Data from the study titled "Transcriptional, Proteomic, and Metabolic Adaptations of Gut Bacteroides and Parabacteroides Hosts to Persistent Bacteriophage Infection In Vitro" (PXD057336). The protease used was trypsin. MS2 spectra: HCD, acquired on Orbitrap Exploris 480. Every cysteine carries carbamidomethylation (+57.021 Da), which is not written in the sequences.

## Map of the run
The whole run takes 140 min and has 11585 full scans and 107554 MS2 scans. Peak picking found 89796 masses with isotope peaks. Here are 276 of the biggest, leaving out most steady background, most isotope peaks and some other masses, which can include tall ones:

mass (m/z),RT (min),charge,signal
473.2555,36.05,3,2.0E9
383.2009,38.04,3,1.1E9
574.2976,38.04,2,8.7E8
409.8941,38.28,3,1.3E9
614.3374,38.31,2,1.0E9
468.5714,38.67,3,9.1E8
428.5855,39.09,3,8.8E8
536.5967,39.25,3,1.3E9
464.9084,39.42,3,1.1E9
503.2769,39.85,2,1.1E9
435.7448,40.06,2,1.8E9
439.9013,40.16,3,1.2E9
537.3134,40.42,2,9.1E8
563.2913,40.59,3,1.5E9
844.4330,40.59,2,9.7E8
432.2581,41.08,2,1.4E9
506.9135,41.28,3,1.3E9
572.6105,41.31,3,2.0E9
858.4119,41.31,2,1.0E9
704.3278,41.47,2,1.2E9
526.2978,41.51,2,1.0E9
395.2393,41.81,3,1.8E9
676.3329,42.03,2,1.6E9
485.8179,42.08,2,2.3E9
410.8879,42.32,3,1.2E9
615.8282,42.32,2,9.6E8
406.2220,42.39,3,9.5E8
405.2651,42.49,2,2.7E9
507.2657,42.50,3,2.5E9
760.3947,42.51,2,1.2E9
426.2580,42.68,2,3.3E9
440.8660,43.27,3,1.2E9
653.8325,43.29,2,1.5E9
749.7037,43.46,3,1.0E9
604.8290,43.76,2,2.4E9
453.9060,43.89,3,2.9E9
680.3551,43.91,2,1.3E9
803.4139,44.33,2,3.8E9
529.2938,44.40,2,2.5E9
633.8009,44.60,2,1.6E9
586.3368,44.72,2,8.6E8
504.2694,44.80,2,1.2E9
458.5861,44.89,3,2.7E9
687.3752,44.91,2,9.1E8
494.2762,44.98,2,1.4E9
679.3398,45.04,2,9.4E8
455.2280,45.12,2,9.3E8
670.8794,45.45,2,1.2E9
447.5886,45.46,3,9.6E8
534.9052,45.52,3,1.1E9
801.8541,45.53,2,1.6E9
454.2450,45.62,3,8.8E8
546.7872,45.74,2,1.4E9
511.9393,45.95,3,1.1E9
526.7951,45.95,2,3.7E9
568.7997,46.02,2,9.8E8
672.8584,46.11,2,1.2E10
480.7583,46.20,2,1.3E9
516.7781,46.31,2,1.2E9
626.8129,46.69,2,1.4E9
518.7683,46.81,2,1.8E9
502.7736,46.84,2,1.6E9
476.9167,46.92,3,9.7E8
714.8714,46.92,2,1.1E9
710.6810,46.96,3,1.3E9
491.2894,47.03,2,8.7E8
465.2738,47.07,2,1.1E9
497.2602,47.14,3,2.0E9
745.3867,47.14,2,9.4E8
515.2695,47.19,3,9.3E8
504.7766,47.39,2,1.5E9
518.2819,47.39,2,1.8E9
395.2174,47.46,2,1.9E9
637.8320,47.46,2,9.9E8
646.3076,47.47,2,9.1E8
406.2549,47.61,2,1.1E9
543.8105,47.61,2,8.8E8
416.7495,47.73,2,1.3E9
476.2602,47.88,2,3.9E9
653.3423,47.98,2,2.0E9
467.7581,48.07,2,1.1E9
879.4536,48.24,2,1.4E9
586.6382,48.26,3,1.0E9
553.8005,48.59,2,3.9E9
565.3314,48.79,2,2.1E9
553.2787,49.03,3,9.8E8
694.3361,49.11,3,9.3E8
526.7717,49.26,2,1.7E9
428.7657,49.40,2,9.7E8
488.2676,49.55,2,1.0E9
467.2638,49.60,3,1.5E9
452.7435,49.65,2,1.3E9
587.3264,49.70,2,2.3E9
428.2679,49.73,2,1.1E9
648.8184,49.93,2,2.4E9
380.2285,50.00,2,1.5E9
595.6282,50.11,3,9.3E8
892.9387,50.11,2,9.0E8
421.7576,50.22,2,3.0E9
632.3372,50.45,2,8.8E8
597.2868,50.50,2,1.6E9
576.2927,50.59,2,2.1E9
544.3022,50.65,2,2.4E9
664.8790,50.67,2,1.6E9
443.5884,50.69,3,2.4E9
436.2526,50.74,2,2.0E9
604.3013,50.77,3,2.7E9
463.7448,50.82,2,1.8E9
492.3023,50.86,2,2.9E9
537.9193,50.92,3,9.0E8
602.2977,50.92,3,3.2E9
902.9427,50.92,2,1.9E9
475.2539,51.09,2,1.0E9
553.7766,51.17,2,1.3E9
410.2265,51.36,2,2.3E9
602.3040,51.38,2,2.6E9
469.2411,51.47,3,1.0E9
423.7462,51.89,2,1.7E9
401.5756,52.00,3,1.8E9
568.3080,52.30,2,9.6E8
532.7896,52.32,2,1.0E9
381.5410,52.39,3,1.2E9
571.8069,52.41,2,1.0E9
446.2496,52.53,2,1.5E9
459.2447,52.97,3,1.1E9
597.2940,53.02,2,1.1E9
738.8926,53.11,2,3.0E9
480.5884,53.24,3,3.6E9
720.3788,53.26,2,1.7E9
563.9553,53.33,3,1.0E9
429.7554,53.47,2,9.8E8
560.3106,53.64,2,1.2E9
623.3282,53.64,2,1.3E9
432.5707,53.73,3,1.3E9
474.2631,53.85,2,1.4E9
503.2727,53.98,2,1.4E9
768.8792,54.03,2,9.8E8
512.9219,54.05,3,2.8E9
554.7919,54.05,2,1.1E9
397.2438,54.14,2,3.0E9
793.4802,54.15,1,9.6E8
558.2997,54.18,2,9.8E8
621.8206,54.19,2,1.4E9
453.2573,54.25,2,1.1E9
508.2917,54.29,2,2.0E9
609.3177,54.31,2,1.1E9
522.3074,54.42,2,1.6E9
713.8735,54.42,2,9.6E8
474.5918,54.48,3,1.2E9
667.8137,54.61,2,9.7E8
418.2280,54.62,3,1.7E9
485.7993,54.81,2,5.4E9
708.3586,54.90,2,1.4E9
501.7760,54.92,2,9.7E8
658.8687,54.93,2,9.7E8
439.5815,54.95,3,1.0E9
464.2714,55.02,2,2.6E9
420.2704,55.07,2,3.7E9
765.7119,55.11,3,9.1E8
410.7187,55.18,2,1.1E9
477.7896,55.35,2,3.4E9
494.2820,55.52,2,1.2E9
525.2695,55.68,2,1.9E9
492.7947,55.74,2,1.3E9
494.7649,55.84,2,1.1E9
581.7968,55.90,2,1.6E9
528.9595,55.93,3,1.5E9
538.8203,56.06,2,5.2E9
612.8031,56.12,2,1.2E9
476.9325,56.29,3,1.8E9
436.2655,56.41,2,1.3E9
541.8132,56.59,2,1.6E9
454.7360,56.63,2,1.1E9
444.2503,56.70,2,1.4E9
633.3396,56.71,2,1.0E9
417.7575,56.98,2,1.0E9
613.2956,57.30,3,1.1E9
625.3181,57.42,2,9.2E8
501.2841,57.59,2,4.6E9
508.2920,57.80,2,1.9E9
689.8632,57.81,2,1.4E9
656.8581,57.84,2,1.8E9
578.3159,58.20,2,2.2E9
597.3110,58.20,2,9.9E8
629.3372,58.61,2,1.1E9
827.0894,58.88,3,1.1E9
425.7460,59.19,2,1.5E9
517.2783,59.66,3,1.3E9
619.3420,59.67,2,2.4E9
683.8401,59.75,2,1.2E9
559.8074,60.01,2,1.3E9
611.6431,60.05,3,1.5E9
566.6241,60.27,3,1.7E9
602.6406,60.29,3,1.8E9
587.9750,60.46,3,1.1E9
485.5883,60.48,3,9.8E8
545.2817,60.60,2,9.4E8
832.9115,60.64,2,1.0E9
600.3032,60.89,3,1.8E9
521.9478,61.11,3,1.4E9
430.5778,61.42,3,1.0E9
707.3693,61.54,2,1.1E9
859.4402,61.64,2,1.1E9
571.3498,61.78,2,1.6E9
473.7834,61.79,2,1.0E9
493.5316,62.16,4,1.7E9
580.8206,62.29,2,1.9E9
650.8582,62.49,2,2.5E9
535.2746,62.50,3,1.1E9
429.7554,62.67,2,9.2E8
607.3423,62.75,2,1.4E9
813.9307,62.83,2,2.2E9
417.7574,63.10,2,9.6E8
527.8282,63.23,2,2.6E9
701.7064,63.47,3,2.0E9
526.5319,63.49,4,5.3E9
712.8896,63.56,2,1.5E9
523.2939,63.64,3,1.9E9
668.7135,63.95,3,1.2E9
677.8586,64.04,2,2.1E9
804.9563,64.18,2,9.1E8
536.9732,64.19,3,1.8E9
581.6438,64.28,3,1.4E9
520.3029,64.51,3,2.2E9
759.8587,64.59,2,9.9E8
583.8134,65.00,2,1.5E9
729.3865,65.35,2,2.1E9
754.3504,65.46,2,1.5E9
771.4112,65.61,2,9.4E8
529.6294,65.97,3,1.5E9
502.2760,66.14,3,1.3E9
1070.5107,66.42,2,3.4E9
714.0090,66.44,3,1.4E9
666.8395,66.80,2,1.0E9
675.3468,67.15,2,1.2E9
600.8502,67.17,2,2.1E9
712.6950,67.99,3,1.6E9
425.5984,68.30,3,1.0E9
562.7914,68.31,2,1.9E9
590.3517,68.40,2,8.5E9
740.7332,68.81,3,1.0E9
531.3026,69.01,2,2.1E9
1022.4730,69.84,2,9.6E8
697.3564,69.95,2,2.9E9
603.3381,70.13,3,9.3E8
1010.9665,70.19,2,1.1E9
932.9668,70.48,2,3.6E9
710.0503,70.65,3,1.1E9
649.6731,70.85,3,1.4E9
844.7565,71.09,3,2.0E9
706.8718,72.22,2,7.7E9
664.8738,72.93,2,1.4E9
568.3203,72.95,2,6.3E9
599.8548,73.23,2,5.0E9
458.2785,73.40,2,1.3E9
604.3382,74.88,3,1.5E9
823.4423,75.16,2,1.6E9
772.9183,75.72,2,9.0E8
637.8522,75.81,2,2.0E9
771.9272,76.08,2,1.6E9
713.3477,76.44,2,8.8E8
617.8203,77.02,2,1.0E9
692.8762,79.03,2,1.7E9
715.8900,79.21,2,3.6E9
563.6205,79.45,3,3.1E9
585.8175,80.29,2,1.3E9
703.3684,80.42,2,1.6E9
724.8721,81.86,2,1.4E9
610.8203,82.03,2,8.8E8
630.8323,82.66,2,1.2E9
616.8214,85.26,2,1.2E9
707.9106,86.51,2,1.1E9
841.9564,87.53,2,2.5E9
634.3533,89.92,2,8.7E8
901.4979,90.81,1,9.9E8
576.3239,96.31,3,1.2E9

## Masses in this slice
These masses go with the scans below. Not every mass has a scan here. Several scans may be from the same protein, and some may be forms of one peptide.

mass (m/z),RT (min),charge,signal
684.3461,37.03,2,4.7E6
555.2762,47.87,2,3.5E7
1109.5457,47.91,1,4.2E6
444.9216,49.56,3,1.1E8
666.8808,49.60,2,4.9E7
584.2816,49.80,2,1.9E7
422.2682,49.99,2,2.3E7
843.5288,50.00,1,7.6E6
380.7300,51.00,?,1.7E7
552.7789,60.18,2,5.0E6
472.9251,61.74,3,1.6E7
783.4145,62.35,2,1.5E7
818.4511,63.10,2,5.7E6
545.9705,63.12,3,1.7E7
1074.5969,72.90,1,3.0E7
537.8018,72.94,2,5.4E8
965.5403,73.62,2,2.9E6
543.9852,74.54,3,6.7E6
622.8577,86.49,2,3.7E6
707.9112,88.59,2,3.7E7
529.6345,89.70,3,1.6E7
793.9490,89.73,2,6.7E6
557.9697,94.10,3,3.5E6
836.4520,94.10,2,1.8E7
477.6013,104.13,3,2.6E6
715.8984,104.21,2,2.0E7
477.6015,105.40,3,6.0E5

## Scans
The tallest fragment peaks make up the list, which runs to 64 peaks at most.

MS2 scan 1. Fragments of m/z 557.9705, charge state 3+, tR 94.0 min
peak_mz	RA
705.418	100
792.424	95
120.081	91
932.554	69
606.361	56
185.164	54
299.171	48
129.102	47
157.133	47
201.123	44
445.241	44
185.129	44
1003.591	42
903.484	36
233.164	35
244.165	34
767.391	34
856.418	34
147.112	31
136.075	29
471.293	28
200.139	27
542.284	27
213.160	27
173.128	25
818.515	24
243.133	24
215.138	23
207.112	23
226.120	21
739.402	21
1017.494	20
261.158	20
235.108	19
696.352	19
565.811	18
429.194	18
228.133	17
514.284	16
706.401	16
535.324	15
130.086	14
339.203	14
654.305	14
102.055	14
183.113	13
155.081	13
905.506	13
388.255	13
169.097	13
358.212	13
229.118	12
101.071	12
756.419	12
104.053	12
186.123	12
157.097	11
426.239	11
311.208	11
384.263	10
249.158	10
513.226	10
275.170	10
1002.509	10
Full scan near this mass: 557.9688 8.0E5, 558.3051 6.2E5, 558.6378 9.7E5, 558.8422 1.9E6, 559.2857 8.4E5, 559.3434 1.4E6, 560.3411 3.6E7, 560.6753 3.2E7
Assigned peaks: 147.112 (y1 +K), 244.165 (y2 +P), 358.212 (y3 +N), 445.241 (y4 +S), 792.424 (y7 +SFL), 905.506 (y8 +I), 565.811 (y11 2+ +PGA), 243.133 (b2 +IE), 429.194 (b4 +EG), 542.284 (b5 +I), 696.352 (b7 +PG), 767.391 (b8 +A), 129.102 (y1-H2O), 130.086 (y1-NH3), 215.138 (a2), 514.284 (a5), 226.120 (internal PGA), 339.203 (internal IPGA), 102.055 (E immonium), 120.081 (F immonium)
Proposed peptide: IEEGIPGAISFLSNPK (prob. 99%)
Protein: UDP-3-O-acylglucosamine N-acyltransferase (lpxD, A0A3E4KUS0, Bacteroides intestinalis)
Probably mixed in: IANLVAFLQK, 2+, precursor 558.84. Ions: 185.129 (b2), 275.170 (y2), 299.171 (b3), 388.255 (y3), 535.324 (y4), 606.361 (y5), 818.515 (y7), 932.554 (y8), 1003.591 (y9)

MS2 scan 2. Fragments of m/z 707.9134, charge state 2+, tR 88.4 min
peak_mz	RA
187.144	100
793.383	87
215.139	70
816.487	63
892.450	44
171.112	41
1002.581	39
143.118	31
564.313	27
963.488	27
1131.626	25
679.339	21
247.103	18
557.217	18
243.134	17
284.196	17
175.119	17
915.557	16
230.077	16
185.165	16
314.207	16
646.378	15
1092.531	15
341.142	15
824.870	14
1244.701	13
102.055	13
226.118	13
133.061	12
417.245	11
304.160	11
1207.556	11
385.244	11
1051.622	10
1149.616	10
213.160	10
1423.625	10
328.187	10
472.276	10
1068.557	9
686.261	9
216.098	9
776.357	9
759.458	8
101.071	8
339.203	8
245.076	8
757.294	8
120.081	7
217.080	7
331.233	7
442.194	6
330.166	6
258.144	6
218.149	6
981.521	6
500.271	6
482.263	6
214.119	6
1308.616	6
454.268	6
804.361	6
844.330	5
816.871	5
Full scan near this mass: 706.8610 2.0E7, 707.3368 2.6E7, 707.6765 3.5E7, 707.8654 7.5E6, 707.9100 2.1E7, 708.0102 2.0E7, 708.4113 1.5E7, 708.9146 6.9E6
Assigned peaks: 218.149 (y2 +AK), 331.233 (y3 +L), 646.378 (y6 +TDV), 759.458 (y7 +I), 816.487 (y8 +G), 915.557 (y9 +V), 1002.581 (y10 +S), 1131.626 (y11 +E), 1244.701 (y12 +L), 171.112 (b2 +AV), 284.196 (b3 +L), 500.271 (b5 +ES), 314.207 (y3-NH3), 482.263 (b5-H2O), 143.118 (a2), 328.187 (internal DVL), 330.166 (internal LES), 102.055 (E immonium)
Proposed peptide: AVLESVGITDVLAK (prob. 99%)
Protein: Small ribosomal subunit protein uS5 (rpsE, A0A3E4IQI7, Bacteroides intestinalis)
Probably mixed in: TIVASPQDTDEAVNDFLER, 3+, precursor 707.34. Ions: 175.119 (y1), 215.139 (b2), 304.160 (y2), 385.244 (b4), 417.245 (y3), 472.276 (b5), 564.313 (y4), 679.339 (y5), 793.383 (y6), 892.450 (y7), 963.488 (y8), 1092.531 (y9), 1207.556 (y10), 1423.625 (y12)

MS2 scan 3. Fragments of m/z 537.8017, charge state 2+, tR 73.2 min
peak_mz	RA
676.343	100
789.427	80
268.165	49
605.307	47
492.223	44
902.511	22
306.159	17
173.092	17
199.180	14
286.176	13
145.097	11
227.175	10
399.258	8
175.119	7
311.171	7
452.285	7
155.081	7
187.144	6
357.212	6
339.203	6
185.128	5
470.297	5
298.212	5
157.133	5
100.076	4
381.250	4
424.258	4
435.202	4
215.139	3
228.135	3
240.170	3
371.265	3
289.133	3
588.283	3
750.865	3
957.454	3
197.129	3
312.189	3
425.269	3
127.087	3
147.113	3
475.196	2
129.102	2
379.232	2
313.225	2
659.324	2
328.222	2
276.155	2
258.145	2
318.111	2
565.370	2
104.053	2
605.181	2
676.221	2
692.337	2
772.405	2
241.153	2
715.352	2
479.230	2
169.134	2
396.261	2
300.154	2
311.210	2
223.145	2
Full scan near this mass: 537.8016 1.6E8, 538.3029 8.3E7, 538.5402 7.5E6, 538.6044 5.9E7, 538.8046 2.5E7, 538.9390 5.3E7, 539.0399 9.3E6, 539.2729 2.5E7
Assigned peaks: 175.119 (y1 +R), 306.159 (y2 +M), 435.202 (y3 +E), 492.223 (y4 +G), 605.307 (y5 +L), 676.343 (y6 +A), 789.427 (y7 +L), 902.511 (y8 +I), 173.092 (b2 +AT), 286.176 (b3 +I), 399.258 (b4 +L), 470.297 (b5 +A), 289.133 (y2-NH3), 475.196 (y4-NH3), 588.283 (y5-NH3), 659.324 (y6-NH3), 772.405 (y7-NH3), 155.081 (b2-H2O), 268.165 (b3-H2O), 381.250 (b4-H2O), 452.285 (b5-H2O), 565.370 (b6-H2O), 145.097 (a2), 371.265 (a4), 157.133 (internal LA-CO), 185.128 (internal LA), 187.144 (internal TI-CO), 197.129 (internal TI-H2O), 199.180 (internal IL-CO), 215.139 (internal TI), 227.175 (internal IL), 298.212 (internal ILA), 300.154 (internal LGE), 318.111 (internal GEM), 328.222 (internal TIL), 104.053 (M immonium)
Proposed peptide: ATILALGEMR (prob. 99%)
Protein: Small ribosomal subunit protein uS5 (rpsE, A0A3E4IQI7, Bacteroides intestinalis)

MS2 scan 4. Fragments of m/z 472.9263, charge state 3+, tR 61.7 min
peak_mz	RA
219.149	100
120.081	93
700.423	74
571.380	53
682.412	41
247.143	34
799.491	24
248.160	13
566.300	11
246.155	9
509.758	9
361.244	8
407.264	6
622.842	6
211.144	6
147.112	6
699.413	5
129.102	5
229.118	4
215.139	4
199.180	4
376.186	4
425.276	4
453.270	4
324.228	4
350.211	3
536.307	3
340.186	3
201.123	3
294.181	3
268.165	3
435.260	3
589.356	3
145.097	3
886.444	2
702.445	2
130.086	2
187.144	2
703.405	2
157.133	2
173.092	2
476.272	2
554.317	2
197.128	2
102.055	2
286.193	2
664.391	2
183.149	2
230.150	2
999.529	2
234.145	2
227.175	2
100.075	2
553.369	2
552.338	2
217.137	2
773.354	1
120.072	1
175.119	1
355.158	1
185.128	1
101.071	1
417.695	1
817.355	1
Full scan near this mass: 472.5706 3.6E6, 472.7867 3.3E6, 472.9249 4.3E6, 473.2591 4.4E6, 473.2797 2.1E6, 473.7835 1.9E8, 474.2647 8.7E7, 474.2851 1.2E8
Assigned peaks: 175.119 (y1 +R), 246.155 (y2 +A), 417.695 (y7 2+), 509.758 (y9 2+ +AL), 566.300 (y10 2+ +L), 622.842 (y11 2+ +I), 173.092 (b2 +AT), 817.355 (y7-NH3), 268.165 (b3-H2O), 145.097 (a2), 102.055 (E immonium)
Proposed peptide: ATILALGEMRDAR (prob. 90%)
Protein: Small ribosomal subunit protein uS5 (rpsE, A0A3E4IQI7, Bacteroides intestinalis)
Probably mixed in: FVEPLITK, 2+, precursor 473.78. Ions: 147.112 (y1), 247.143 (b2), 248.160 (y2), 361.244 (y3), 376.186 (b3), 571.380 (y5), 700.423 (y6), 799.491 (y7)

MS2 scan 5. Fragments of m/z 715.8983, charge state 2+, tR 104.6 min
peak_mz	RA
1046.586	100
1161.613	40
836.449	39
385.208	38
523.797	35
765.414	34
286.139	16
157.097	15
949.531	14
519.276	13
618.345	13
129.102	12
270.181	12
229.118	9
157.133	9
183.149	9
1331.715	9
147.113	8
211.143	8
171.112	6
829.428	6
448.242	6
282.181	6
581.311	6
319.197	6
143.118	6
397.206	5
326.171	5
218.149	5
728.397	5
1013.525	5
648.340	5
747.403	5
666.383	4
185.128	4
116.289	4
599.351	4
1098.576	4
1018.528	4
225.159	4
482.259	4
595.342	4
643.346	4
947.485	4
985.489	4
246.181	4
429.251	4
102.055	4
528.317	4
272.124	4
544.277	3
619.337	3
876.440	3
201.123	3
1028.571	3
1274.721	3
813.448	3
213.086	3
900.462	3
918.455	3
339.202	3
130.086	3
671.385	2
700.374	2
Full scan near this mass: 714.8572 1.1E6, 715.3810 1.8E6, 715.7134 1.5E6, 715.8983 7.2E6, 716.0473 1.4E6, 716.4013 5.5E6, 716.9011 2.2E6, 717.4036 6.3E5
Assigned peaks: 147.113 (y1 +K), 218.149 (y2 +A), 319.197 (y3 +T), 448.242 (y4 +E), 519.276 (y5 +A), 618.345 (y6 +V), 765.414 (y7 +F), 836.449 (y8 +A), 949.531 (y9 +L), 1046.586 (y10 +P), 523.797 (y10 2+), 1161.613 (y11 +D), 581.311 (y11 2+), 1331.715 (y13 +GI), 157.097 (b2 +VG), 270.181 (b3 +I), 385.208 (b4 +D), 482.259 (b5 +P), 595.342 (b6 +L), 666.383 (b7 +A), 813.448 (b8 +F), 130.086 (y1-NH3), 201.123 (y2-NH3), 747.403 (y7-H2O), 1028.571 (y10-H2O), 129.102 (a2), 143.118 (internal GI-CO), 171.112 (internal GI), 183.149 (internal PL-CO), 211.143 (internal PL), 213.086 (internal DP), 229.118 (internal ID), 282.181 (internal PLA), 286.139 (internal GID), 326.171 (internal IDP), 397.206 (internal DPLA), 429.251 (internal PLAF), 528.317 (internal PLAFV), 599.351 (internal PLAFVA), 102.055 (E immonium)
Proposed peptide: VGIDPLAFVAETAK (prob. 99%)
Protein: UDP-3-O-acylglucosamine N-acyltransferase (lpxD, A0A3E4KUS0, Bacteroides intestinalis)
Probably mixed in: AISEQVKQEIAAEVAEMVAK, 3+, precursor 715.37. Ions: 185.128 (b2), 648.340 (y6), 947.485 (y9), 1013.525 (b9), 1018.528 (y10)

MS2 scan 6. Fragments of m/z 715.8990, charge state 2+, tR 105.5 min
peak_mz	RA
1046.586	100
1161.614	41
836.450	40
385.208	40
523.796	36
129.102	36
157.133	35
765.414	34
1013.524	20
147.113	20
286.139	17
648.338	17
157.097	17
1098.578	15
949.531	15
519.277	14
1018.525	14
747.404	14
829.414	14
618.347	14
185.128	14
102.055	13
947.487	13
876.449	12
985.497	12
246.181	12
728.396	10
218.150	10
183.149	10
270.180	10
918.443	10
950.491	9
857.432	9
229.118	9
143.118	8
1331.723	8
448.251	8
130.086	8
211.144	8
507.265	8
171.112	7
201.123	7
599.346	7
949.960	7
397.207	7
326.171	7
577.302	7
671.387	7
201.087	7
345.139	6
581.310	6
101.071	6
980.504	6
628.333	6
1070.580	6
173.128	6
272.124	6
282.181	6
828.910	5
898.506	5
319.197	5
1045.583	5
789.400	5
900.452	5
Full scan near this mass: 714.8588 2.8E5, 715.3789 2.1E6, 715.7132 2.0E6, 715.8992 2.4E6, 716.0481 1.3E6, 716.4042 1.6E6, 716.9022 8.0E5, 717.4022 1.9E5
The same precursor as scan 5. Shared peaks include that scan's y7, y8, y9, y10, y10 2+, y11, y11 2+ and y13.
Assigned peaks: 147.113 (y1 +K), 218.150 (y2 +A), 319.197 (y3 +T), 519.277 (y5 +AE), 618.347 (y6 +V), 765.414 (y7 +F), 836.450 (y8 +A), 949.531 (y9 +L), 1046.586 (y10 +P), 523.796 (y10 2+), 1161.614 (y11 +D), 581.310 (y11 2+), 1331.723 (y13 +GI), 157.097 (b2 +VG), 270.180 (b3 +I), 385.208 (b4 +D), 130.086 (y1-NH3), 201.123 (y2-NH3), 747.404 (y7-H2O), 129.102 (a2), 143.118 (internal GI-CO), 171.112 (internal GI), 183.149 (internal PL-CO), 201.087 (internal AE), 211.144 (internal PL), 229.118 (internal ID), 282.181 (internal PLA), 286.139 (internal GID), 326.171 (internal IDP), 397.207 (internal DPLA), 102.055 (E immonium)
Proposed peptide: VGIDPLAFVAETAK (prob. 99%)
Protein: UDP-3-O-acylglucosamine N-acyltransferase (lpxD, A0A3E4KUS0, Bacteroides intestinalis)
Probably mixed in: AISEQVKQEIAAEVAEMVAK, 3+, precursor 715.37. Ions: 185.128 (b2), 577.302 (y5), 628.333 (b6), 648.338 (y6), 876.449 (y8), 947.487 (y9), 1013.524 (b9), 1018.525 (y10)

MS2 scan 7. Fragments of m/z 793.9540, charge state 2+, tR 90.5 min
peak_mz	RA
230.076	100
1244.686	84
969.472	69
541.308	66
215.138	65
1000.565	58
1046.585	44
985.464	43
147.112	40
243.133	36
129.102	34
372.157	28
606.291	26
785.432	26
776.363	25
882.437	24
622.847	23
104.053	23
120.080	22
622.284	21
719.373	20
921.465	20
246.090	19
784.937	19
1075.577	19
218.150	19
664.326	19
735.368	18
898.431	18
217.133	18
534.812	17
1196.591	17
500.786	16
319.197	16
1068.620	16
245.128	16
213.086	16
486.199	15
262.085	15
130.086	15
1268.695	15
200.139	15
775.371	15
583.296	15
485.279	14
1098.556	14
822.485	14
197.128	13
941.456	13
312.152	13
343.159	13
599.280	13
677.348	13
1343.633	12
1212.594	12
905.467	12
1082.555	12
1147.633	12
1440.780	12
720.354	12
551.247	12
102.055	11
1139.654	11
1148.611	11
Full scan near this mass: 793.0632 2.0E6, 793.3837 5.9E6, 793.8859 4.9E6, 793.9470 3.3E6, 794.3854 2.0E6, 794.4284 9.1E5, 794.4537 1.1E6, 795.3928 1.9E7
Compared with scan 6, the neutral mass is about 156.11 Da heavier. Shared peaks include that scan's y1, y2, y3 and y10. Shifted by that mass: that scan's b4 to 541.308 (b5 here).
Assigned peaks: 147.112 (y1 +K), 218.150 (y2 +A), 319.197 (y3 +T), 1046.585 (y10), 541.308 (b5), 822.485 (b8 +PLA), 485.279 (b9 2+ +F), 1068.620 (b10 +V), 534.812 (b10 2+), 1139.654 (b11 +A), 1268.695 (b12 +E), 1440.780 (b14 +TA), 129.102 (y1-H2O), 130.086 (y1-NH3), 200.139 (y2-H2O), 784.937 (p-H2O 2+), 785.432 (p-NH3 2+), 102.055 (E immonium), 120.080 (F immonium)
Proposed peptide: RVGIDPLAFVAETAK (prob. 90%)
Protein: UDP-3-O-acylglucosamine N-acyltransferase (lpxD, A0A3E4KUS0, Bacteroides intestinalis)
Probably mixed in: EIMNLSYLAEQM(+15.99)K, 2+, precursor 793.38. Ions: 243.133 (b2), 551.247 (y4), 622.284 (y5), 735.368 (y6), 898.431 (y7), 985.464 (y8), 1212.594 (y10), 1343.633 (y11)

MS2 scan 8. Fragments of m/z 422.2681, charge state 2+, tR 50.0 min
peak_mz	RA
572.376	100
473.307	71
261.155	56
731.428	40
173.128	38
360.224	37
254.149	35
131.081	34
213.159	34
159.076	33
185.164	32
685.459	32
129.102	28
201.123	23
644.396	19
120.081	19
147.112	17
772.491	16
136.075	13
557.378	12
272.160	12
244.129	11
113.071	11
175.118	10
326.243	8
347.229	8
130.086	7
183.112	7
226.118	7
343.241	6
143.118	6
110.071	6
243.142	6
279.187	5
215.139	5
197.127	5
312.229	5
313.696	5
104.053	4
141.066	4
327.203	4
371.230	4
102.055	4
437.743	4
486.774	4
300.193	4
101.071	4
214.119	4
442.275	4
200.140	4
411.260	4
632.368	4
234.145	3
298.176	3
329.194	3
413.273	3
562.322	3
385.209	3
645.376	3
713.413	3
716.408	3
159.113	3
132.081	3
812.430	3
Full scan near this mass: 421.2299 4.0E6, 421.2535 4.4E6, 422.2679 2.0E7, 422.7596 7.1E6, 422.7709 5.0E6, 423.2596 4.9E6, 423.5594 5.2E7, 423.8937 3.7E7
Assigned peaks: 147.112 (y1 +K), 261.155 (y2 +N), 360.224 (y3 +V), 473.307 (y4 +L), 572.376 (y5 +V), 685.459 (y6 +I), 772.491 (y7 +S), 159.076 (b2 +AS), 272.160 (b3 +I), 371.230 (b4 +V), 129.102 (y1-H2O), 130.086 (y1-NH3), 244.129 (y2-NH3), 141.066 (b2-H2O), 254.149 (b3-H2O), 131.081 (a2), 173.128 (internal SI-CO), 183.112 (internal SI-H2O), 185.164 (internal IV-CO), 201.123 (internal SI), 213.159 (internal IV), 214.119 (internal VN), 300.193 (internal SIV), 312.229 (internal VLV), 326.243 (internal IVL), 327.203 (internal LVN), 413.273 (internal SIVL)
Proposed peptide: ASIVLVNK (prob. 99%)
Protein: UDP-3-O-acylglucosamine N-acyltransferase (lpxD, A0A3E4KUS0, Bacteroides intestinalis)

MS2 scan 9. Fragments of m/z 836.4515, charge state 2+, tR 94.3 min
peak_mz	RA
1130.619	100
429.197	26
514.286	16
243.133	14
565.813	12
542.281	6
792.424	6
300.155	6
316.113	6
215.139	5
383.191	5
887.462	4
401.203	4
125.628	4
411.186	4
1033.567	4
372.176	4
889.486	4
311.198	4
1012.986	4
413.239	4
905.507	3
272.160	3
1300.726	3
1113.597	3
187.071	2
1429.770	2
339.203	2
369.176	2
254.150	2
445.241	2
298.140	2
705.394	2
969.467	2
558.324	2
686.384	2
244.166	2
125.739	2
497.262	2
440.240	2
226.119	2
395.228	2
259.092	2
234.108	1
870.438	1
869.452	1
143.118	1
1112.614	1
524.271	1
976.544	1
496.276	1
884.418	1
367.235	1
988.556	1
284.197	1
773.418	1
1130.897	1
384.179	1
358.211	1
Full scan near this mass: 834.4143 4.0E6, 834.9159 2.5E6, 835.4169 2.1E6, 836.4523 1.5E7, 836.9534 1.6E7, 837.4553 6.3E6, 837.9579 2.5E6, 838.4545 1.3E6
The same neutral mass as scan 1, in a different charge state and at about the same time. Shared peaks include that scan's b4, b5, y2, y3, y4, y7, y8 and y11 2+.
Assigned peaks: 244.166 (y2 +PK), 358.211 (y3 +N), 445.241 (y4 +S), 558.324 (y5 +L), 705.394 (y6 +F), 792.424 (y7 +S), 905.507 (y8 +I), 976.544 (y9 +A), 1033.567 (y10 +G), 1130.619 (y11 +P), 565.813 (y11 2+), 1300.726 (y13 +GI), 1429.770 (y14 +E), 243.133 (b2 +IE), 372.176 (b3 +E), 429.197 (b4 +G), 542.281 (b5 +I), 1112.614 (y11-H2O), 1113.597 (y11-NH3), 411.186 (b4-H2O), 524.271 (b5-H2O), 215.139 (a2), 401.203 (a4), 514.286 (a5), 187.071 (internal EG), 226.119 (internal PGA), 254.150 (internal AIS-H2O), 259.092 (internal EE), 272.160 (internal AIS), 300.155 (internal EGI), 316.113 (internal EEG), 339.203 (internal IPGA)
Proposed peptide: IEEGIPGAISFLSNPK (prob. 99%)
Protein: UDP-3-O-acylglucosamine N-acyltransferase (lpxD, A0A3E4KUS0, Bacteroides intestinalis)

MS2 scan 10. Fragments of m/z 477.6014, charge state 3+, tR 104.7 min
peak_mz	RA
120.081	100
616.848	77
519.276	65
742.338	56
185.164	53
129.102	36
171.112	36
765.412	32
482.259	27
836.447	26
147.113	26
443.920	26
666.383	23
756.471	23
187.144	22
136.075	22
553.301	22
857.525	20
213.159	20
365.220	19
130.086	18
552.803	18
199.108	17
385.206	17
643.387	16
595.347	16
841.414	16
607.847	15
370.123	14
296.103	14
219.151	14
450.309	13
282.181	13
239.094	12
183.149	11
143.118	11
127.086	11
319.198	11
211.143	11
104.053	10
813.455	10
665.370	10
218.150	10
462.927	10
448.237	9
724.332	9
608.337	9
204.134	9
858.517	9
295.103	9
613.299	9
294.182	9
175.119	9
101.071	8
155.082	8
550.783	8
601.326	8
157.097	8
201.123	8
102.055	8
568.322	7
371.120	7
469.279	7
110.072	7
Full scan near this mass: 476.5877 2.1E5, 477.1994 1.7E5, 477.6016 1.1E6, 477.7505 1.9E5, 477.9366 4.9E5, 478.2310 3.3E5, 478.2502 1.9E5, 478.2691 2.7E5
Same neutral mass as scan 5, in a different charge state and at about the same time. Recurring here: that scan's b8, y1, y2, y3, y4, y5, y7 and y8.
Assigned peaks: 147.113 (y1 +K), 218.150 (y2 +A), 319.198 (y3 +T), 448.237 (y4 +E), 519.276 (y5 +A), 765.412 (y7 +FV), 836.447 (y8 +A), 157.097 (b2 +VG), 385.206 (b4 +ID), 482.259 (b5 +P), 595.347 (b6 +L), 666.383 (b7 +A), 813.455 (b8 +F), 130.086 (y1-NH3), 201.123 (y2-NH3), 601.326 (y6-NH3), 129.102 (a2), 282.181 (internal PLA), 102.055 (E immonium), 120.081 (F immonium)
Proposed peptide: VGIDPLAFVAETAK (prob. 99%)
Protein: UDP-3-O-acylglucosamine N-acyltransferase (lpxD, A0A3E4KUS0, Bacteroides intestinalis)

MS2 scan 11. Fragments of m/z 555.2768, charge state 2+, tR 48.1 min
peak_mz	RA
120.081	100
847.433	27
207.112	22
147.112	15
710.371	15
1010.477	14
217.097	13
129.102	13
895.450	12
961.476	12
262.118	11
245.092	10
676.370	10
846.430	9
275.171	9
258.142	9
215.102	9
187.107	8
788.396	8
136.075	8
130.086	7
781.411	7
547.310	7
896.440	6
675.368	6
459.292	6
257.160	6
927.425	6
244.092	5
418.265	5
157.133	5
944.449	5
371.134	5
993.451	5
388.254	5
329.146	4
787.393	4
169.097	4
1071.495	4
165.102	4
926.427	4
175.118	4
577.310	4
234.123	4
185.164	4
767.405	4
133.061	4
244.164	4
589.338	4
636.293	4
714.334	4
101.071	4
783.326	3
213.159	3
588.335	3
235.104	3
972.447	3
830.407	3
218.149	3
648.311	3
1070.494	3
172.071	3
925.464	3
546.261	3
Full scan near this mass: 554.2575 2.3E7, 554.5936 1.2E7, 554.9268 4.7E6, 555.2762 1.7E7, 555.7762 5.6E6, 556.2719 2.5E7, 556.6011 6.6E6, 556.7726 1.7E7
Assigned peaks: 147.112 (y1 +K), 218.149 (y2 +A), 418.265 (y4 +SL), 547.310 (y5 +E), 710.371 (y6 +Y), 781.411 (y7 +A), 895.450 (y8 +N), 1010.477 (y9 +D), 215.102 (b2 +VD), 329.146 (b3 +N), 129.102 (y1-H2O), 130.086 (y1-NH3), 993.451 (y9-NH3), 187.107 (a2), 136.075 (Y immonium)
Proposed peptide: VDNAYESLAK (prob. 99%)
Protein: UDP-3-O-acylglucosamine N-acyltransferase (lpxD, A0A3E4KUS0, Bacteroides intestinalis)

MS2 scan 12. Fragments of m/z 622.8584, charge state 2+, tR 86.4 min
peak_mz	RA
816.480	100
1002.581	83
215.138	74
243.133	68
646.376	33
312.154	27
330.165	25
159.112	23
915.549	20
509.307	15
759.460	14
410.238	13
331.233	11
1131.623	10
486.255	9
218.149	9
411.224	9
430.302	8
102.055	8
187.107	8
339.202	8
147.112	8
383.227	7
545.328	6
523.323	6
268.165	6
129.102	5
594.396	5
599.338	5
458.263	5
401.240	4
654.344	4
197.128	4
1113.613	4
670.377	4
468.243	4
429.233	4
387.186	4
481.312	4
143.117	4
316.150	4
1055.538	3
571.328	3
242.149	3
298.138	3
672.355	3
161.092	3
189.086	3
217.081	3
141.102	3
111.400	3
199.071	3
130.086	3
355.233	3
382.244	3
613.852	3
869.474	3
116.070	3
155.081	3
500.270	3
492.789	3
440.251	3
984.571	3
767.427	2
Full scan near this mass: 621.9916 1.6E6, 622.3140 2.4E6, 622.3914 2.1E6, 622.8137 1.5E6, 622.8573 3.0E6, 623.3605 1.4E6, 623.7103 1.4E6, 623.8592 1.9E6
Against scan 2, this peptide measures about 170.11 Da lighter. Recurring here: scan 2's y2, y3, y6, y7, y8, y9, y10 and y11. Shifted by that mass: scan 2's b5 to 330.165 (b3 here).
Assigned peaks: 147.112 (y1 +K), 218.149 (y2 +A), 331.233 (y3 +L), 430.302 (y4 +V), 545.328 (y5 +D), 646.376 (y6 +T), 759.460 (y7 +I), 816.480 (y8 +G), 915.549 (y9 +V), 1002.581 (y10 +S), 1131.623 (y11 +E), 243.133 (b2 +LE), 330.165 (b3 +S), 429.233 (b4 +V), 486.255 (b5 +G), 599.338 (b6 +I), 129.102 (y1-H2O), 130.086 (y1-NH3), 984.571 (y10-H2O), 492.789 (y10-H2O 2+), 1113.613 (y11-H2O), 312.154 (b3-H2O), 411.224 (b4-H2O), 468.243 (b5-H2O), 215.138 (a2), 401.240 (a4), 458.263 (a5), 613.852 (p-H2O 2+), 159.112 (internal SV-CO), 187.107 (internal SV), 189.086 (internal ES-CO), 199.071 (internal ES-H2O), 217.081 (internal ES), 298.138 (internal ESV-H2O), 316.150 (internal ESV), 387.186 (internal GITD), 102.055 (E immonium)
Proposed peptide: LESVGITDVLAK (prob. 99%)
Protein: Small ribosomal subunit protein uS5 (rpsE, A0A3E4IQI7, Bacteroides intestinalis)

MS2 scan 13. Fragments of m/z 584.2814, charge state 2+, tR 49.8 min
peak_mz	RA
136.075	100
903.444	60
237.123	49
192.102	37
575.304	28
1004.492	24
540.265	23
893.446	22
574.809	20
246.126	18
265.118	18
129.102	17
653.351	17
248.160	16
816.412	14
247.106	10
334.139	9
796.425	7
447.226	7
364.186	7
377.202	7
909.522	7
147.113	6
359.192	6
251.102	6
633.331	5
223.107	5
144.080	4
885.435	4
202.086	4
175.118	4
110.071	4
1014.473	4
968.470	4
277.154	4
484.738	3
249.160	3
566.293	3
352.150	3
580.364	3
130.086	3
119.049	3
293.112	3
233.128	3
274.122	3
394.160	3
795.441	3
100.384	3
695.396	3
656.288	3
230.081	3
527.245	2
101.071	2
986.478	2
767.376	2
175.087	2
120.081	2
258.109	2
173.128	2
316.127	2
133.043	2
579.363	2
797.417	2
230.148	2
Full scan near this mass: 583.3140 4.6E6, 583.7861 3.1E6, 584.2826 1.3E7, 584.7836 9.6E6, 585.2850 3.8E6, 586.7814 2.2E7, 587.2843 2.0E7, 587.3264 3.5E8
Assigned peaks: 147.113 (y1 +K), 248.160 (y2 +T), 377.202 (y3 +E), 540.265 (y4 +Y), 653.351 (y5 +I), 816.412 (y6 +Y), 903.444 (y7 +S), 1004.492 (y8 +T), 265.118 (b2 +YT), 352.150 (b3 +S), 129.102 (y1-H2O), 130.086 (y1-NH3), 230.148 (y2-H2O), 359.192 (y3-H2O), 885.435 (y7-H2O), 986.478 (y8-H2O), 247.106 (b2-H2O), 334.139 (b3-H2O), 237.123 (a2), 223.107 (internal SY-CO), 249.160 (internal YI-CO), 251.102 (internal SY), 277.154 (internal YI), 293.112 (internal YE), 364.186 (internal SYI), 394.160 (internal YET), 527.245 (internal SYIY), 136.075 (Y immonium)
Proposed peptide: YTSYIYETK (prob. 99%)
Protein: UDP-3-O-acylglucosamine N-acyltransferase (lpxD, A0A3E4KUS0, Bacteroides intestinalis)

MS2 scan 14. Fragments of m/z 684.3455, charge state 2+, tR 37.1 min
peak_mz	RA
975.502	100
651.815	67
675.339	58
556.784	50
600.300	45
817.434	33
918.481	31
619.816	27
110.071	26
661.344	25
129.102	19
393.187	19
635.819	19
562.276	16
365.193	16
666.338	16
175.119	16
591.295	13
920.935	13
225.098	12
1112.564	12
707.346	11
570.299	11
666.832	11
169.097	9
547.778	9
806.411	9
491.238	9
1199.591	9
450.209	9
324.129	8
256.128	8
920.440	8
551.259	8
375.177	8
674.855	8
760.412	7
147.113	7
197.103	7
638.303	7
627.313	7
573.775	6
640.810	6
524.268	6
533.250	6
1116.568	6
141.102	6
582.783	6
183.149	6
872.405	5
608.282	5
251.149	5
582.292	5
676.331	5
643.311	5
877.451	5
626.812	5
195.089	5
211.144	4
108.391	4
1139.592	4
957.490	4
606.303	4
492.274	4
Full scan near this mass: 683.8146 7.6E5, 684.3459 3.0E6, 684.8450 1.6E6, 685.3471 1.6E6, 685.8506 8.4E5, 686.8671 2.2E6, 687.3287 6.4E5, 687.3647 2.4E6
Assigned peaks: 175.119 (y1 +R), 491.238 (y5), 562.276 (y6 +A), 661.344 (y7 +V), 760.412 (y8 +V), 817.434 (y9 +G), 918.481 (y10 +T), 975.502 (y11 +G), 1112.564 (y12 +H), 556.784 (y12 2+), 1199.591 (y13 +S), 600.300 (y13 2+), 635.819 (y14 2+ +A), 169.097 (b2 +PA), 256.128 (b3 +S), 393.187 (b4 +H), 450.209 (b5 +G), 551.259 (b6 +T), 608.282 (b7 +G), 707.346 (b8 +V), 806.411 (b9 +V), 877.451 (b10 +A), 957.490 (y11-H2O), 547.778 (y12-H2O 2+), 591.295 (y13-H2O 2+), 626.812 (y14-H2O 2+), 375.177 (b4-H2O), 533.250 (b6-H2O), 141.102 (a2), 365.193 (a4), 675.339 (p-H2O 2+), 195.089 (internal HG), 197.103 (internal SH-CO), 225.098 (internal SH), 110.071 (H immonium), 627.313 (y14-H2O 2+ iso1)
Proposed peptide: PASHGTGVVAGGAMR (prob. 99%)
Protein: Small ribosomal subunit protein uS5 (rpsE, A0A3E4IQI7, Bacteroides intestinalis)

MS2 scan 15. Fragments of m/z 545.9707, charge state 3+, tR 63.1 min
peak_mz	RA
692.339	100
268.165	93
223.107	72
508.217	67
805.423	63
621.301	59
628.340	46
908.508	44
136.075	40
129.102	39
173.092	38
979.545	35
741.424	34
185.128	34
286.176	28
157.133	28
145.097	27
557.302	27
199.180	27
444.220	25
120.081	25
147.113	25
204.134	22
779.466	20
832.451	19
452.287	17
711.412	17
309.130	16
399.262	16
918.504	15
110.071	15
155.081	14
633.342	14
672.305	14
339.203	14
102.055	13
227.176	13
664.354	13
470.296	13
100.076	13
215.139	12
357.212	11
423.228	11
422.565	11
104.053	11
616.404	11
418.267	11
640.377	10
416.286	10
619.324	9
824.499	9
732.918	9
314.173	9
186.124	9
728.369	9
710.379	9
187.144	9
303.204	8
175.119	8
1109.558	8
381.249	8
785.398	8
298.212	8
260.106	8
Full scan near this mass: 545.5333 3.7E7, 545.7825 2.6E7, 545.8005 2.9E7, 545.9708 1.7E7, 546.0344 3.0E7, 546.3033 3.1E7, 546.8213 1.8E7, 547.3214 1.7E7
Compared with scan 11, this peptide measures about 526.35 Da heavier. Shared peaks include scan 11's y1, y4 and y6.
Assigned peaks: 147.113 (y1 +K), 418.267 (y4 +SLA), 710.379 (y6 +YE), 1109.558 (y10), 619.324 (y11 2+ +K), 173.092 (b2 +AT), 286.176 (b3 +L), 399.262 (b4 +I), 129.102 (y1-H2O), 155.081 (b2-H2O), 268.165 (b3-H2O), 381.249 (b4-H2O), 908.508 (b9-H2O), 145.097 (a2), 102.055 (E immonium), 136.075 (Y immonium)
Proposed peptide: ATLIKVDNAYESLAK (prob. 99%)
Protein: UDP-3-O-acylglucosamine N-acyltransferase (lpxD, A0A3E4KUS0, Bacteroides intestinalis)

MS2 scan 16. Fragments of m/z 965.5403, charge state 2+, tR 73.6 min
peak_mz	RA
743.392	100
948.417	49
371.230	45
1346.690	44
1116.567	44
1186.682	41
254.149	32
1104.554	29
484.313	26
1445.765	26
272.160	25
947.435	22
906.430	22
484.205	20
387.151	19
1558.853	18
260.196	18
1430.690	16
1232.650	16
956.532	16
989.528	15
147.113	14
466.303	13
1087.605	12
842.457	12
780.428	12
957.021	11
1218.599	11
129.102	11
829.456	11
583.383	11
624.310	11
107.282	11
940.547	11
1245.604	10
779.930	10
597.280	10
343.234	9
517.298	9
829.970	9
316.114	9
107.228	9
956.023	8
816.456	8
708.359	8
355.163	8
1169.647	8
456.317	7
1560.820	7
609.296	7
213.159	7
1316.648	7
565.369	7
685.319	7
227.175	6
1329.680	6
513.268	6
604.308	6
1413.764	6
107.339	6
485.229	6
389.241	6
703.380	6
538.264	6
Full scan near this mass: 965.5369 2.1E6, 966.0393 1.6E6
Assigned peaks: 147.113 (y1 +K), 260.196 (y2 +I), 389.241 (y3 +E), 517.298 (y4 +Q), 743.392 (y6 +PE), 842.457 (y7 +V), 989.528 (y8 +F), 1104.554 (y9 +D), 1232.650 (y10 +K), 1346.690 (y11 +N), 1445.765 (y12 +V), 1558.853 (y13 +L), 779.930 (y13 2+), 829.456 (y14 2+ +V), 272.160 (b3 +ASI), 371.230 (b4 +V), 484.313 (b5 +L), 583.383 (b6 +V), 940.547 (b9 +NKD), 1087.605 (b10 +F), 1186.682 (b11 +V), 129.102 (y1-H2O), 1329.680 (y11-NH3), 254.149 (b3-H2O), 466.303 (b5-H2O), 565.369 (b6-H2O), 1169.647 (b11-NH3), 343.234 (a4), 456.317 (a5), 956.023 (p-H2O 2+), 956.532 (p-NH3 2+), 213.159 (internal IV), 355.163 (internal PEQ), 387.151 (internal EQE), 484.205 (internal PEQE), 780.428 (y13 2+ iso1)
Proposed peptide: ASIVLVNKDFVPEQEIK at M+1 (prob. 99%)
Protein: UDP-3-O-acylglucosamine N-acyltransferase (lpxD, A0A3E4KUS0, Bacteroides intestinalis)

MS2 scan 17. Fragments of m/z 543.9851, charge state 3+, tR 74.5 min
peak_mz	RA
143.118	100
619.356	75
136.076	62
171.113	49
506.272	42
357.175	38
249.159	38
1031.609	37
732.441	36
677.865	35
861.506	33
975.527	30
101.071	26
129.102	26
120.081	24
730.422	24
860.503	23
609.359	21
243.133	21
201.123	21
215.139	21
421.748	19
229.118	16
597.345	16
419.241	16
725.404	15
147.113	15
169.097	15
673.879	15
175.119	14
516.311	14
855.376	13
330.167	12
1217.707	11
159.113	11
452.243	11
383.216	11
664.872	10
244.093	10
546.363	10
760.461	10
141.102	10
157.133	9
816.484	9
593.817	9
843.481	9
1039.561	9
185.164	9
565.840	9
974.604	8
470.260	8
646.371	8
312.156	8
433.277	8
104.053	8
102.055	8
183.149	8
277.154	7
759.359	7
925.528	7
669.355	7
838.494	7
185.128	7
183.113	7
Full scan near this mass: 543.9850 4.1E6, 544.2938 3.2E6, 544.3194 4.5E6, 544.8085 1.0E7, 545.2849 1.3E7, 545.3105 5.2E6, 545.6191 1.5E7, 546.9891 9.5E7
Compared with scan 2, this peptide measures about 215.12 Da heavier. Shared peaks include that scan's b2. Shifted by that mass: that scan's y2 to 433.277 (y4 here), y3 to 546.363 (y5 here), y6 to 861.506 (y8 here), y8 to 1031.609 (y10 here), y10 to 1217.707 (y12 here).
Assigned peaks: 147.113 (y1 +K), 433.277 (y4 +AKS), 546.363 (y5 +L), 760.461 (y7 +DV), 861.506 (y8 +T), 1031.609 (y10 +GI), 516.311 (y10 2+), 565.840 (y11 2+ +V), 1217.707 (y12 +S), 609.359 (y12 2+), 673.879 (y13 2+ +E), 730.422 (y14 2+ +L), 171.113 (b2 +AV), 129.102 (y1-H2O), 664.872 (y13-H2O 2+), 143.118 (a2), 312.156 (internal LES-H2O), 330.167 (internal LES), 102.055 (E immonium)
Proposed peptide: AVLESVGITDVLAKSK (prob. 99%)
Protein: Small ribosomal subunit protein uS5 (rpsE, A0A3E4IQI7, Bacteroides intestinalis)
Probably mixed in: IDQIISPFR, 2+, precursor 544.81. Ions: 175.119 (y1), 229.118 (b2), 357.175 (b3), 419.241 (y3), 470.260 (b4), 506.272 (y4), 619.356 (y5), 732.441 (y6), 860.503 (y7), 975.527 (y8)

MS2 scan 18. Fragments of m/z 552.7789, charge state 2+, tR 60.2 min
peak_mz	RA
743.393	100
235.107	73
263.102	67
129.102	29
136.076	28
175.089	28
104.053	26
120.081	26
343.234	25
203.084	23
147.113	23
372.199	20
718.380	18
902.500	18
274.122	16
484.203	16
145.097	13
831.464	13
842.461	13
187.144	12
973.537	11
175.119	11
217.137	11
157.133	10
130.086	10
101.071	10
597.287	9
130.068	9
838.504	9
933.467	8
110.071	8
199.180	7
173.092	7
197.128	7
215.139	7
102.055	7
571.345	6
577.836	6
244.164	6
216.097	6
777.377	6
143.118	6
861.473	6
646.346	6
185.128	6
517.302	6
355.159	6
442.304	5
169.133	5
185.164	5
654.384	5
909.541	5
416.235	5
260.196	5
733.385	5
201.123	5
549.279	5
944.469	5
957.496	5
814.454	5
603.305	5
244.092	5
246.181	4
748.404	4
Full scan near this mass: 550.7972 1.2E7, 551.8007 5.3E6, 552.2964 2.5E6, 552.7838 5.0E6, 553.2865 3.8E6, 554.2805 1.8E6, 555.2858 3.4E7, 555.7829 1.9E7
Assigned peaks: 147.113 (y1 +K), 260.196 (y2 +I), 517.302 (y4 +QE), 646.346 (y5 +E), 743.393 (y6 +P), 372.199 (y6 2+), 842.461 (y7 +V), 263.102 (b2 +DF), 129.102 (y1-H2O), 130.086 (y1-NH3), 235.107 (a2), 355.159 (internal PEQ), 484.203 (internal PEQE), 597.287 (internal PEQEI), 101.071 (Q immonium), 102.055 (E immonium), 120.081 (F immonium)
Proposed peptide: DFVPEQEIK (prob. 90%)
Protein: UDP-3-O-acylglucosamine N-acyltransferase (lpxD, A0A3E4KUS0, Bacteroides intestinalis)
Probably mixed in: MAALM(+15.99)EVPVK, 2+, precursor 552.79. Ions: 203.084 (b2), 246.181 (y2), 274.122 (b3), 343.234 (y3), 442.304 (y4), 571.345 (y5), 718.380 (y6), 831.464 (y7), 902.500 (y8), 973.537 (y9)

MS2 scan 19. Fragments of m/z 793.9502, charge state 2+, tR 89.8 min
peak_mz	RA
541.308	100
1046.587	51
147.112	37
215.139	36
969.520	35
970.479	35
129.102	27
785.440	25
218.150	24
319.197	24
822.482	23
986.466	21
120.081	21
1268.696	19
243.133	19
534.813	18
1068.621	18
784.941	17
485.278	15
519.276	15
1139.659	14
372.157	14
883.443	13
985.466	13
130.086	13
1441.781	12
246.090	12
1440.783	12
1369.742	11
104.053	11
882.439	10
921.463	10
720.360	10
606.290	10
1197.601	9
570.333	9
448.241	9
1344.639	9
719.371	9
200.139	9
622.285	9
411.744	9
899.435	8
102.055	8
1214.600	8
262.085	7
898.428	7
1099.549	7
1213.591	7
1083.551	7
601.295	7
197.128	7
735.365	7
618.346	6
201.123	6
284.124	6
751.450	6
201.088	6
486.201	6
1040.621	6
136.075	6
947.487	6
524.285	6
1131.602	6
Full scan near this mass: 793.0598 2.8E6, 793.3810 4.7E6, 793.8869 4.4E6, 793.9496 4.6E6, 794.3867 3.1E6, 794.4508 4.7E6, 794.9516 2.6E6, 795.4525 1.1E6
Same precursor as scan 7. Recurring here: scan 7's b10 2+, b11, b12, b14, y1, y2, y3 and y10.
Assigned peaks: 147.112 (y1 +K), 218.150 (y2 +A), 319.197 (y3 +T), 448.241 (y4 +E), 519.276 (y5 +A), 618.346 (y6 +V), 1046.587 (y10), 541.308 (b5), 751.450 (b7 +PL), 822.482 (b8 +A), 411.744 (b8 2+), 485.278 (b9 2+ +F), 1068.621 (b10 +V), 534.813 (b10 2+), 1139.659 (b11 +A), 570.333 (b11 2+), 1268.696 (b12 +E), 1369.742 (b13 +T), 1440.783 (b14 +A), 129.102 (y1-H2O), 130.086 (y1-NH3), 200.139 (y2-H2O), 201.123 (y2-NH3), 524.285 (b5-NH3), 1040.621 (a10), 784.941 (p-H2O 2+), 785.440 (p-NH3 2+), 201.088 (internal AE), 102.055 (E immonium), 120.081 (F immonium), 1441.781 (b14 iso1)
Proposed peptide: RVGIDPLAFVAETAK (prob. 99%)
Protein: UDP-3-O-acylglucosamine N-acyltransferase (lpxD, A0A3E4KUS0, Bacteroides intestinalis)
Probably mixed in: EIMNLSYLAEQM(+15.99)K, 2+, precursor 793.38. Ions: 243.133 (b2), 622.285 (y5), 735.365 (y6), 898.428 (y7), 985.466 (y8)

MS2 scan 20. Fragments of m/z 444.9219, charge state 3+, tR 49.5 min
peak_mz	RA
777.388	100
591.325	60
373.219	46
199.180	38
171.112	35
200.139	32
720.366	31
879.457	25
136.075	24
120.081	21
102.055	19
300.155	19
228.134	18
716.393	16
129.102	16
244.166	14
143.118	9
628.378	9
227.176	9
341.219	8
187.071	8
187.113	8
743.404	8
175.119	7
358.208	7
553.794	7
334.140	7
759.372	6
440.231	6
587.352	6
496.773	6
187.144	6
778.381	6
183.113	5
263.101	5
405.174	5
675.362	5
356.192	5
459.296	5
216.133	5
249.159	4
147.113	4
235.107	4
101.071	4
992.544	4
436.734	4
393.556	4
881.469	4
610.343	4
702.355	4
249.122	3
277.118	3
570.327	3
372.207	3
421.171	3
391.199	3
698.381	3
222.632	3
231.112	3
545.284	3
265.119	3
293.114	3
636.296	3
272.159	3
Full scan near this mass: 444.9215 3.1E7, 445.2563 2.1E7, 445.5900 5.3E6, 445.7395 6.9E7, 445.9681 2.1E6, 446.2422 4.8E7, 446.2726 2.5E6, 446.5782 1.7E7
Assigned peaks: 147.113 (y1 +K), 244.166 (y2 +P), 459.296 (y4 +SK), 587.352 (y5 +Q), 716.393 (y6 +E), 879.457 (y7 +Y), 440.231 (y7 2+), 992.544 (y8 +L), 496.773 (y8 2+), 553.794 (y9 2+ +N), 610.343 (y10 2+ +L), 227.176 (b2 +LL), 341.219 (b3 +N), 129.102 (y1-H2O), 570.327 (y5-NH3), 698.381 (y6-H2O), 545.284 (y9-NH3 2+), 199.180 (a2), 391.199 (internal NLY), 421.171 (internal YEQ), 101.071 (Q immonium), 102.055 (E immonium), 136.075 (Y immonium)
Proposed peptide: LLNLYEQSKPK (prob. 99%)
Protein: UDP-3-O-acylglucosamine N-acyltransferase (lpxD, A0A3E4KUS0, Bacteroides intestinalis)

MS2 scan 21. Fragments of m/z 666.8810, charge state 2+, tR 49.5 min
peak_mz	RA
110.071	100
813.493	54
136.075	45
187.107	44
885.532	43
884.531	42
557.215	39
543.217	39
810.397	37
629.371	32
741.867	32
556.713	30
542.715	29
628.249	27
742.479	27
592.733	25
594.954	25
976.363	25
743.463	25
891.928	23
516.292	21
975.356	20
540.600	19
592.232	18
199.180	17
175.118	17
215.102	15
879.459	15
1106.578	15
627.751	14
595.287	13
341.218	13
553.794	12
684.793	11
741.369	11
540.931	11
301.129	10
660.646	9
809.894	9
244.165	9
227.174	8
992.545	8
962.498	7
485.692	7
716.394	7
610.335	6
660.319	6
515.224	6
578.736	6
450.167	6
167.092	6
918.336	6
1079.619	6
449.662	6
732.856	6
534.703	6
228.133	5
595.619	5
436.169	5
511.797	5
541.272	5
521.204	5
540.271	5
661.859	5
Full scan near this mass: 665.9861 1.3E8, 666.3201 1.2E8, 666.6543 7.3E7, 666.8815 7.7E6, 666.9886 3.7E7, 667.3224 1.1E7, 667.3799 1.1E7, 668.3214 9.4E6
The same neutral mass as scan 20, at another charge and at about the same time. Shared peaks include scan 20's b2, b3, y2, y6, y7, y8, y9 2+ and y10 2+.
Assigned peaks: 244.165 (y2 +PK), 716.394 (y6), 879.459 (y7 +Y), 992.545 (y8 +L), 1106.578 (y9 +N), 553.794 (y9 2+), 610.335 (y10 2+ +L), 227.174 (b2 +LL), 341.218 (b3 +N), 199.180 (a2), 136.075 (Y immonium)
Proposed peptide: LLNLYEQSKPK (prob. 90%)
Protein: UDP-3-O-acylglucosamine N-acyltransferase (lpxD, A0A3E4KUS0, Bacteroides intestinalis)

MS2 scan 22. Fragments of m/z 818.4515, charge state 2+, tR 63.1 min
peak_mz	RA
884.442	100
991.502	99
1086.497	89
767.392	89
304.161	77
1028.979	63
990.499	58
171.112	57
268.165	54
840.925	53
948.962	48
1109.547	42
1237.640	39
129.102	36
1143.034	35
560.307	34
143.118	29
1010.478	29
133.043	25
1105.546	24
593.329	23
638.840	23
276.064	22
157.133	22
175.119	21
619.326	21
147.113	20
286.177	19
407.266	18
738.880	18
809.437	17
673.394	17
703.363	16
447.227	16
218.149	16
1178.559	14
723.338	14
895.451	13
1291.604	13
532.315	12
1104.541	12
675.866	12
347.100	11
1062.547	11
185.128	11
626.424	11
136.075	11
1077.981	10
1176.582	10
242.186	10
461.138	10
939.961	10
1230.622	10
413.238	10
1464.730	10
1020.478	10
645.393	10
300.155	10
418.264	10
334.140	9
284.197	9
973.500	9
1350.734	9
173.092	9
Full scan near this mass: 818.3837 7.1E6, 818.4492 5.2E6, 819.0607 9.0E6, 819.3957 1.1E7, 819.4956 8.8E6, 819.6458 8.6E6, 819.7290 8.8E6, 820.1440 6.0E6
The same neutral mass as scan 15, at another charge and at about the same time. Shared peaks include scan 15's b2, b3, y1, y4, y10 and y11 2+.
Assigned peaks: 147.113 (y1 +K), 218.149 (y2 +A), 418.264 (y4 +SL), 895.451 (y8), 1010.478 (y9 +D), 1109.547 (y10 +V), 1237.640 (y11 +K), 619.326 (y11 2+), 1350.734 (y12 +I), 675.866 (y12 2+), 173.092 (b2 +AT), 286.177 (b3 +L), 626.424 (b6 +IKV), 129.102 (y1-H2O), 268.165 (b3-H2O), 136.075 (Y immonium)
Proposed peptide: ATLIKVDNAYESLAK (prob. 99%)
Protein: UDP-3-O-acylglucosamine N-acyltransferase (lpxD, A0A3E4KUS0, Bacteroides intestinalis)

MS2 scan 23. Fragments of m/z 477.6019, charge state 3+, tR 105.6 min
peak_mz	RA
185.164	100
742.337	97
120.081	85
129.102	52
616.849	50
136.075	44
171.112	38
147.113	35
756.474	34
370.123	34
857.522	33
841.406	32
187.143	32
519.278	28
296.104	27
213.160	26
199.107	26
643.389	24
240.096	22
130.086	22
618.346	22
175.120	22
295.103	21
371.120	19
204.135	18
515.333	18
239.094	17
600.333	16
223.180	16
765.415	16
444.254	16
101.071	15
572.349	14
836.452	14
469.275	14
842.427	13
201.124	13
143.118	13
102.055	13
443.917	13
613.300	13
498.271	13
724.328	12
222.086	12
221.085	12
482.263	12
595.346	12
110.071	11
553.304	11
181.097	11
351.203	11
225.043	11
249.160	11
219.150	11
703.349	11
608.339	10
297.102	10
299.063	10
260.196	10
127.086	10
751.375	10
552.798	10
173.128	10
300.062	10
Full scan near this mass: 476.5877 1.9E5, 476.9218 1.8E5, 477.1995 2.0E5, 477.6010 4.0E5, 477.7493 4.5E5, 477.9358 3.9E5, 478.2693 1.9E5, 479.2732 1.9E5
The same neutral mass as scan 6, at another charge and at about the same time. Shared peaks include that scan's y1, y5, y6, y7 and y8.
Assigned peaks: 147.113 (y1 +K), 519.278 (y5), 618.346 (y6 +V), 765.415 (y7 +F), 836.452 (y8 +A), 482.263 (b5), 595.346 (b6 +L), 130.086 (y1-NH3), 201.124 (y2-NH3), 600.333 (y6-H2O), 129.102 (a2), 102.055 (E immonium), 120.081 (F immonium)
Proposed peptide: VGIDPLAFVAETAK (prob. 90%)
Protein: UDP-3-O-acylglucosamine N-acyltransferase (lpxD, A0A3E4KUS0, Bacteroides intestinalis)
Probably mixed in: LVEDFFGK, 2+, precursor 477.75. Ions: 204.135 (y2), 213.160 (b2), 351.203 (y3), 498.271 (y4), 613.300 (y5), 742.337 (y6), 841.406 (y7)

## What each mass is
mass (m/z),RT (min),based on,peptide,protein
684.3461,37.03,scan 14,PASHGTGVVAGGAMR,rpsE
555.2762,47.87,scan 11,VDNAYESLAK,lpxD
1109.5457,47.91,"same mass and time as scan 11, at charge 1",VDNAYESLAK,lpxD
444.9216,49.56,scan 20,LLNLYEQSKPK,lpxD
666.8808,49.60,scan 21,LLNLYEQSKPK,lpxD
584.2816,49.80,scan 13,YTSYIYETK,lpxD
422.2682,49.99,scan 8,ASIVLVNK,lpxD
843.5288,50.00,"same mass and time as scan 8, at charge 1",ASIVLVNK,lpxD
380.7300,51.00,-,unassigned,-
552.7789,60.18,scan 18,DFVPEQEIK,lpxD
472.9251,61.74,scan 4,ATILALGEMRDAR,rpsE
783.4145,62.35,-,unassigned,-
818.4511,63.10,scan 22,ATLIKVDNAYESLAK,lpxD
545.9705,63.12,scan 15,ATLIKVDNAYESLAK,lpxD
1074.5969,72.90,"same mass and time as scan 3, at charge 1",ATILALGEMR,rpsE
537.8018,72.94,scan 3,ATILALGEMR,rpsE
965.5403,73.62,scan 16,ASIVLVNKDFVPEQEIK at M+1,lpxD
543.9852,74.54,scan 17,AVLESVGITDVLAKSK,rpsE
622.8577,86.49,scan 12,LESVGITDVLAK,rpsE
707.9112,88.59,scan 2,AVLESVGITDVLAK,rpsE
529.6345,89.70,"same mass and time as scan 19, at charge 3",RVGIDPLAFVAETAK,lpxD
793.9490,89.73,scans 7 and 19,RVGIDPLAFVAETAK,lpxD
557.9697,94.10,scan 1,IEEGIPGAISFLSNPK,lpxD
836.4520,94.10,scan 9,IEEGIPGAISFLSNPK,lpxD
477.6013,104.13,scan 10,VGIDPLAFVAETAK,lpxD
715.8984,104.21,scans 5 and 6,VGIDPLAFVAETAK,lpxD
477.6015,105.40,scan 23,VGIDPLAFVAETAK,lpxD

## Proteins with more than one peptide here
- Scans 1, 5, 6, 7, 8, 9, 10, 11, 13, 15, 16, 18, 19, 20, 21, 22 and 23: 10 peptides of UDP-3-O-acylglucosamine N-acyltransferase (lpxD, A0A3E4KUS0, Bacteroides intestinalis). These scans cover residues 30-112 of its 346 residues.
- Scans 2, 3, 4, 12, 14 and 17: 6 peptides of Small ribosomal subunit protein uS5 (rpsE, A0A3E4IQI7, Bacteroides intestinalis). These scans cover residues 103-133 and 144-156 of its 172 residues.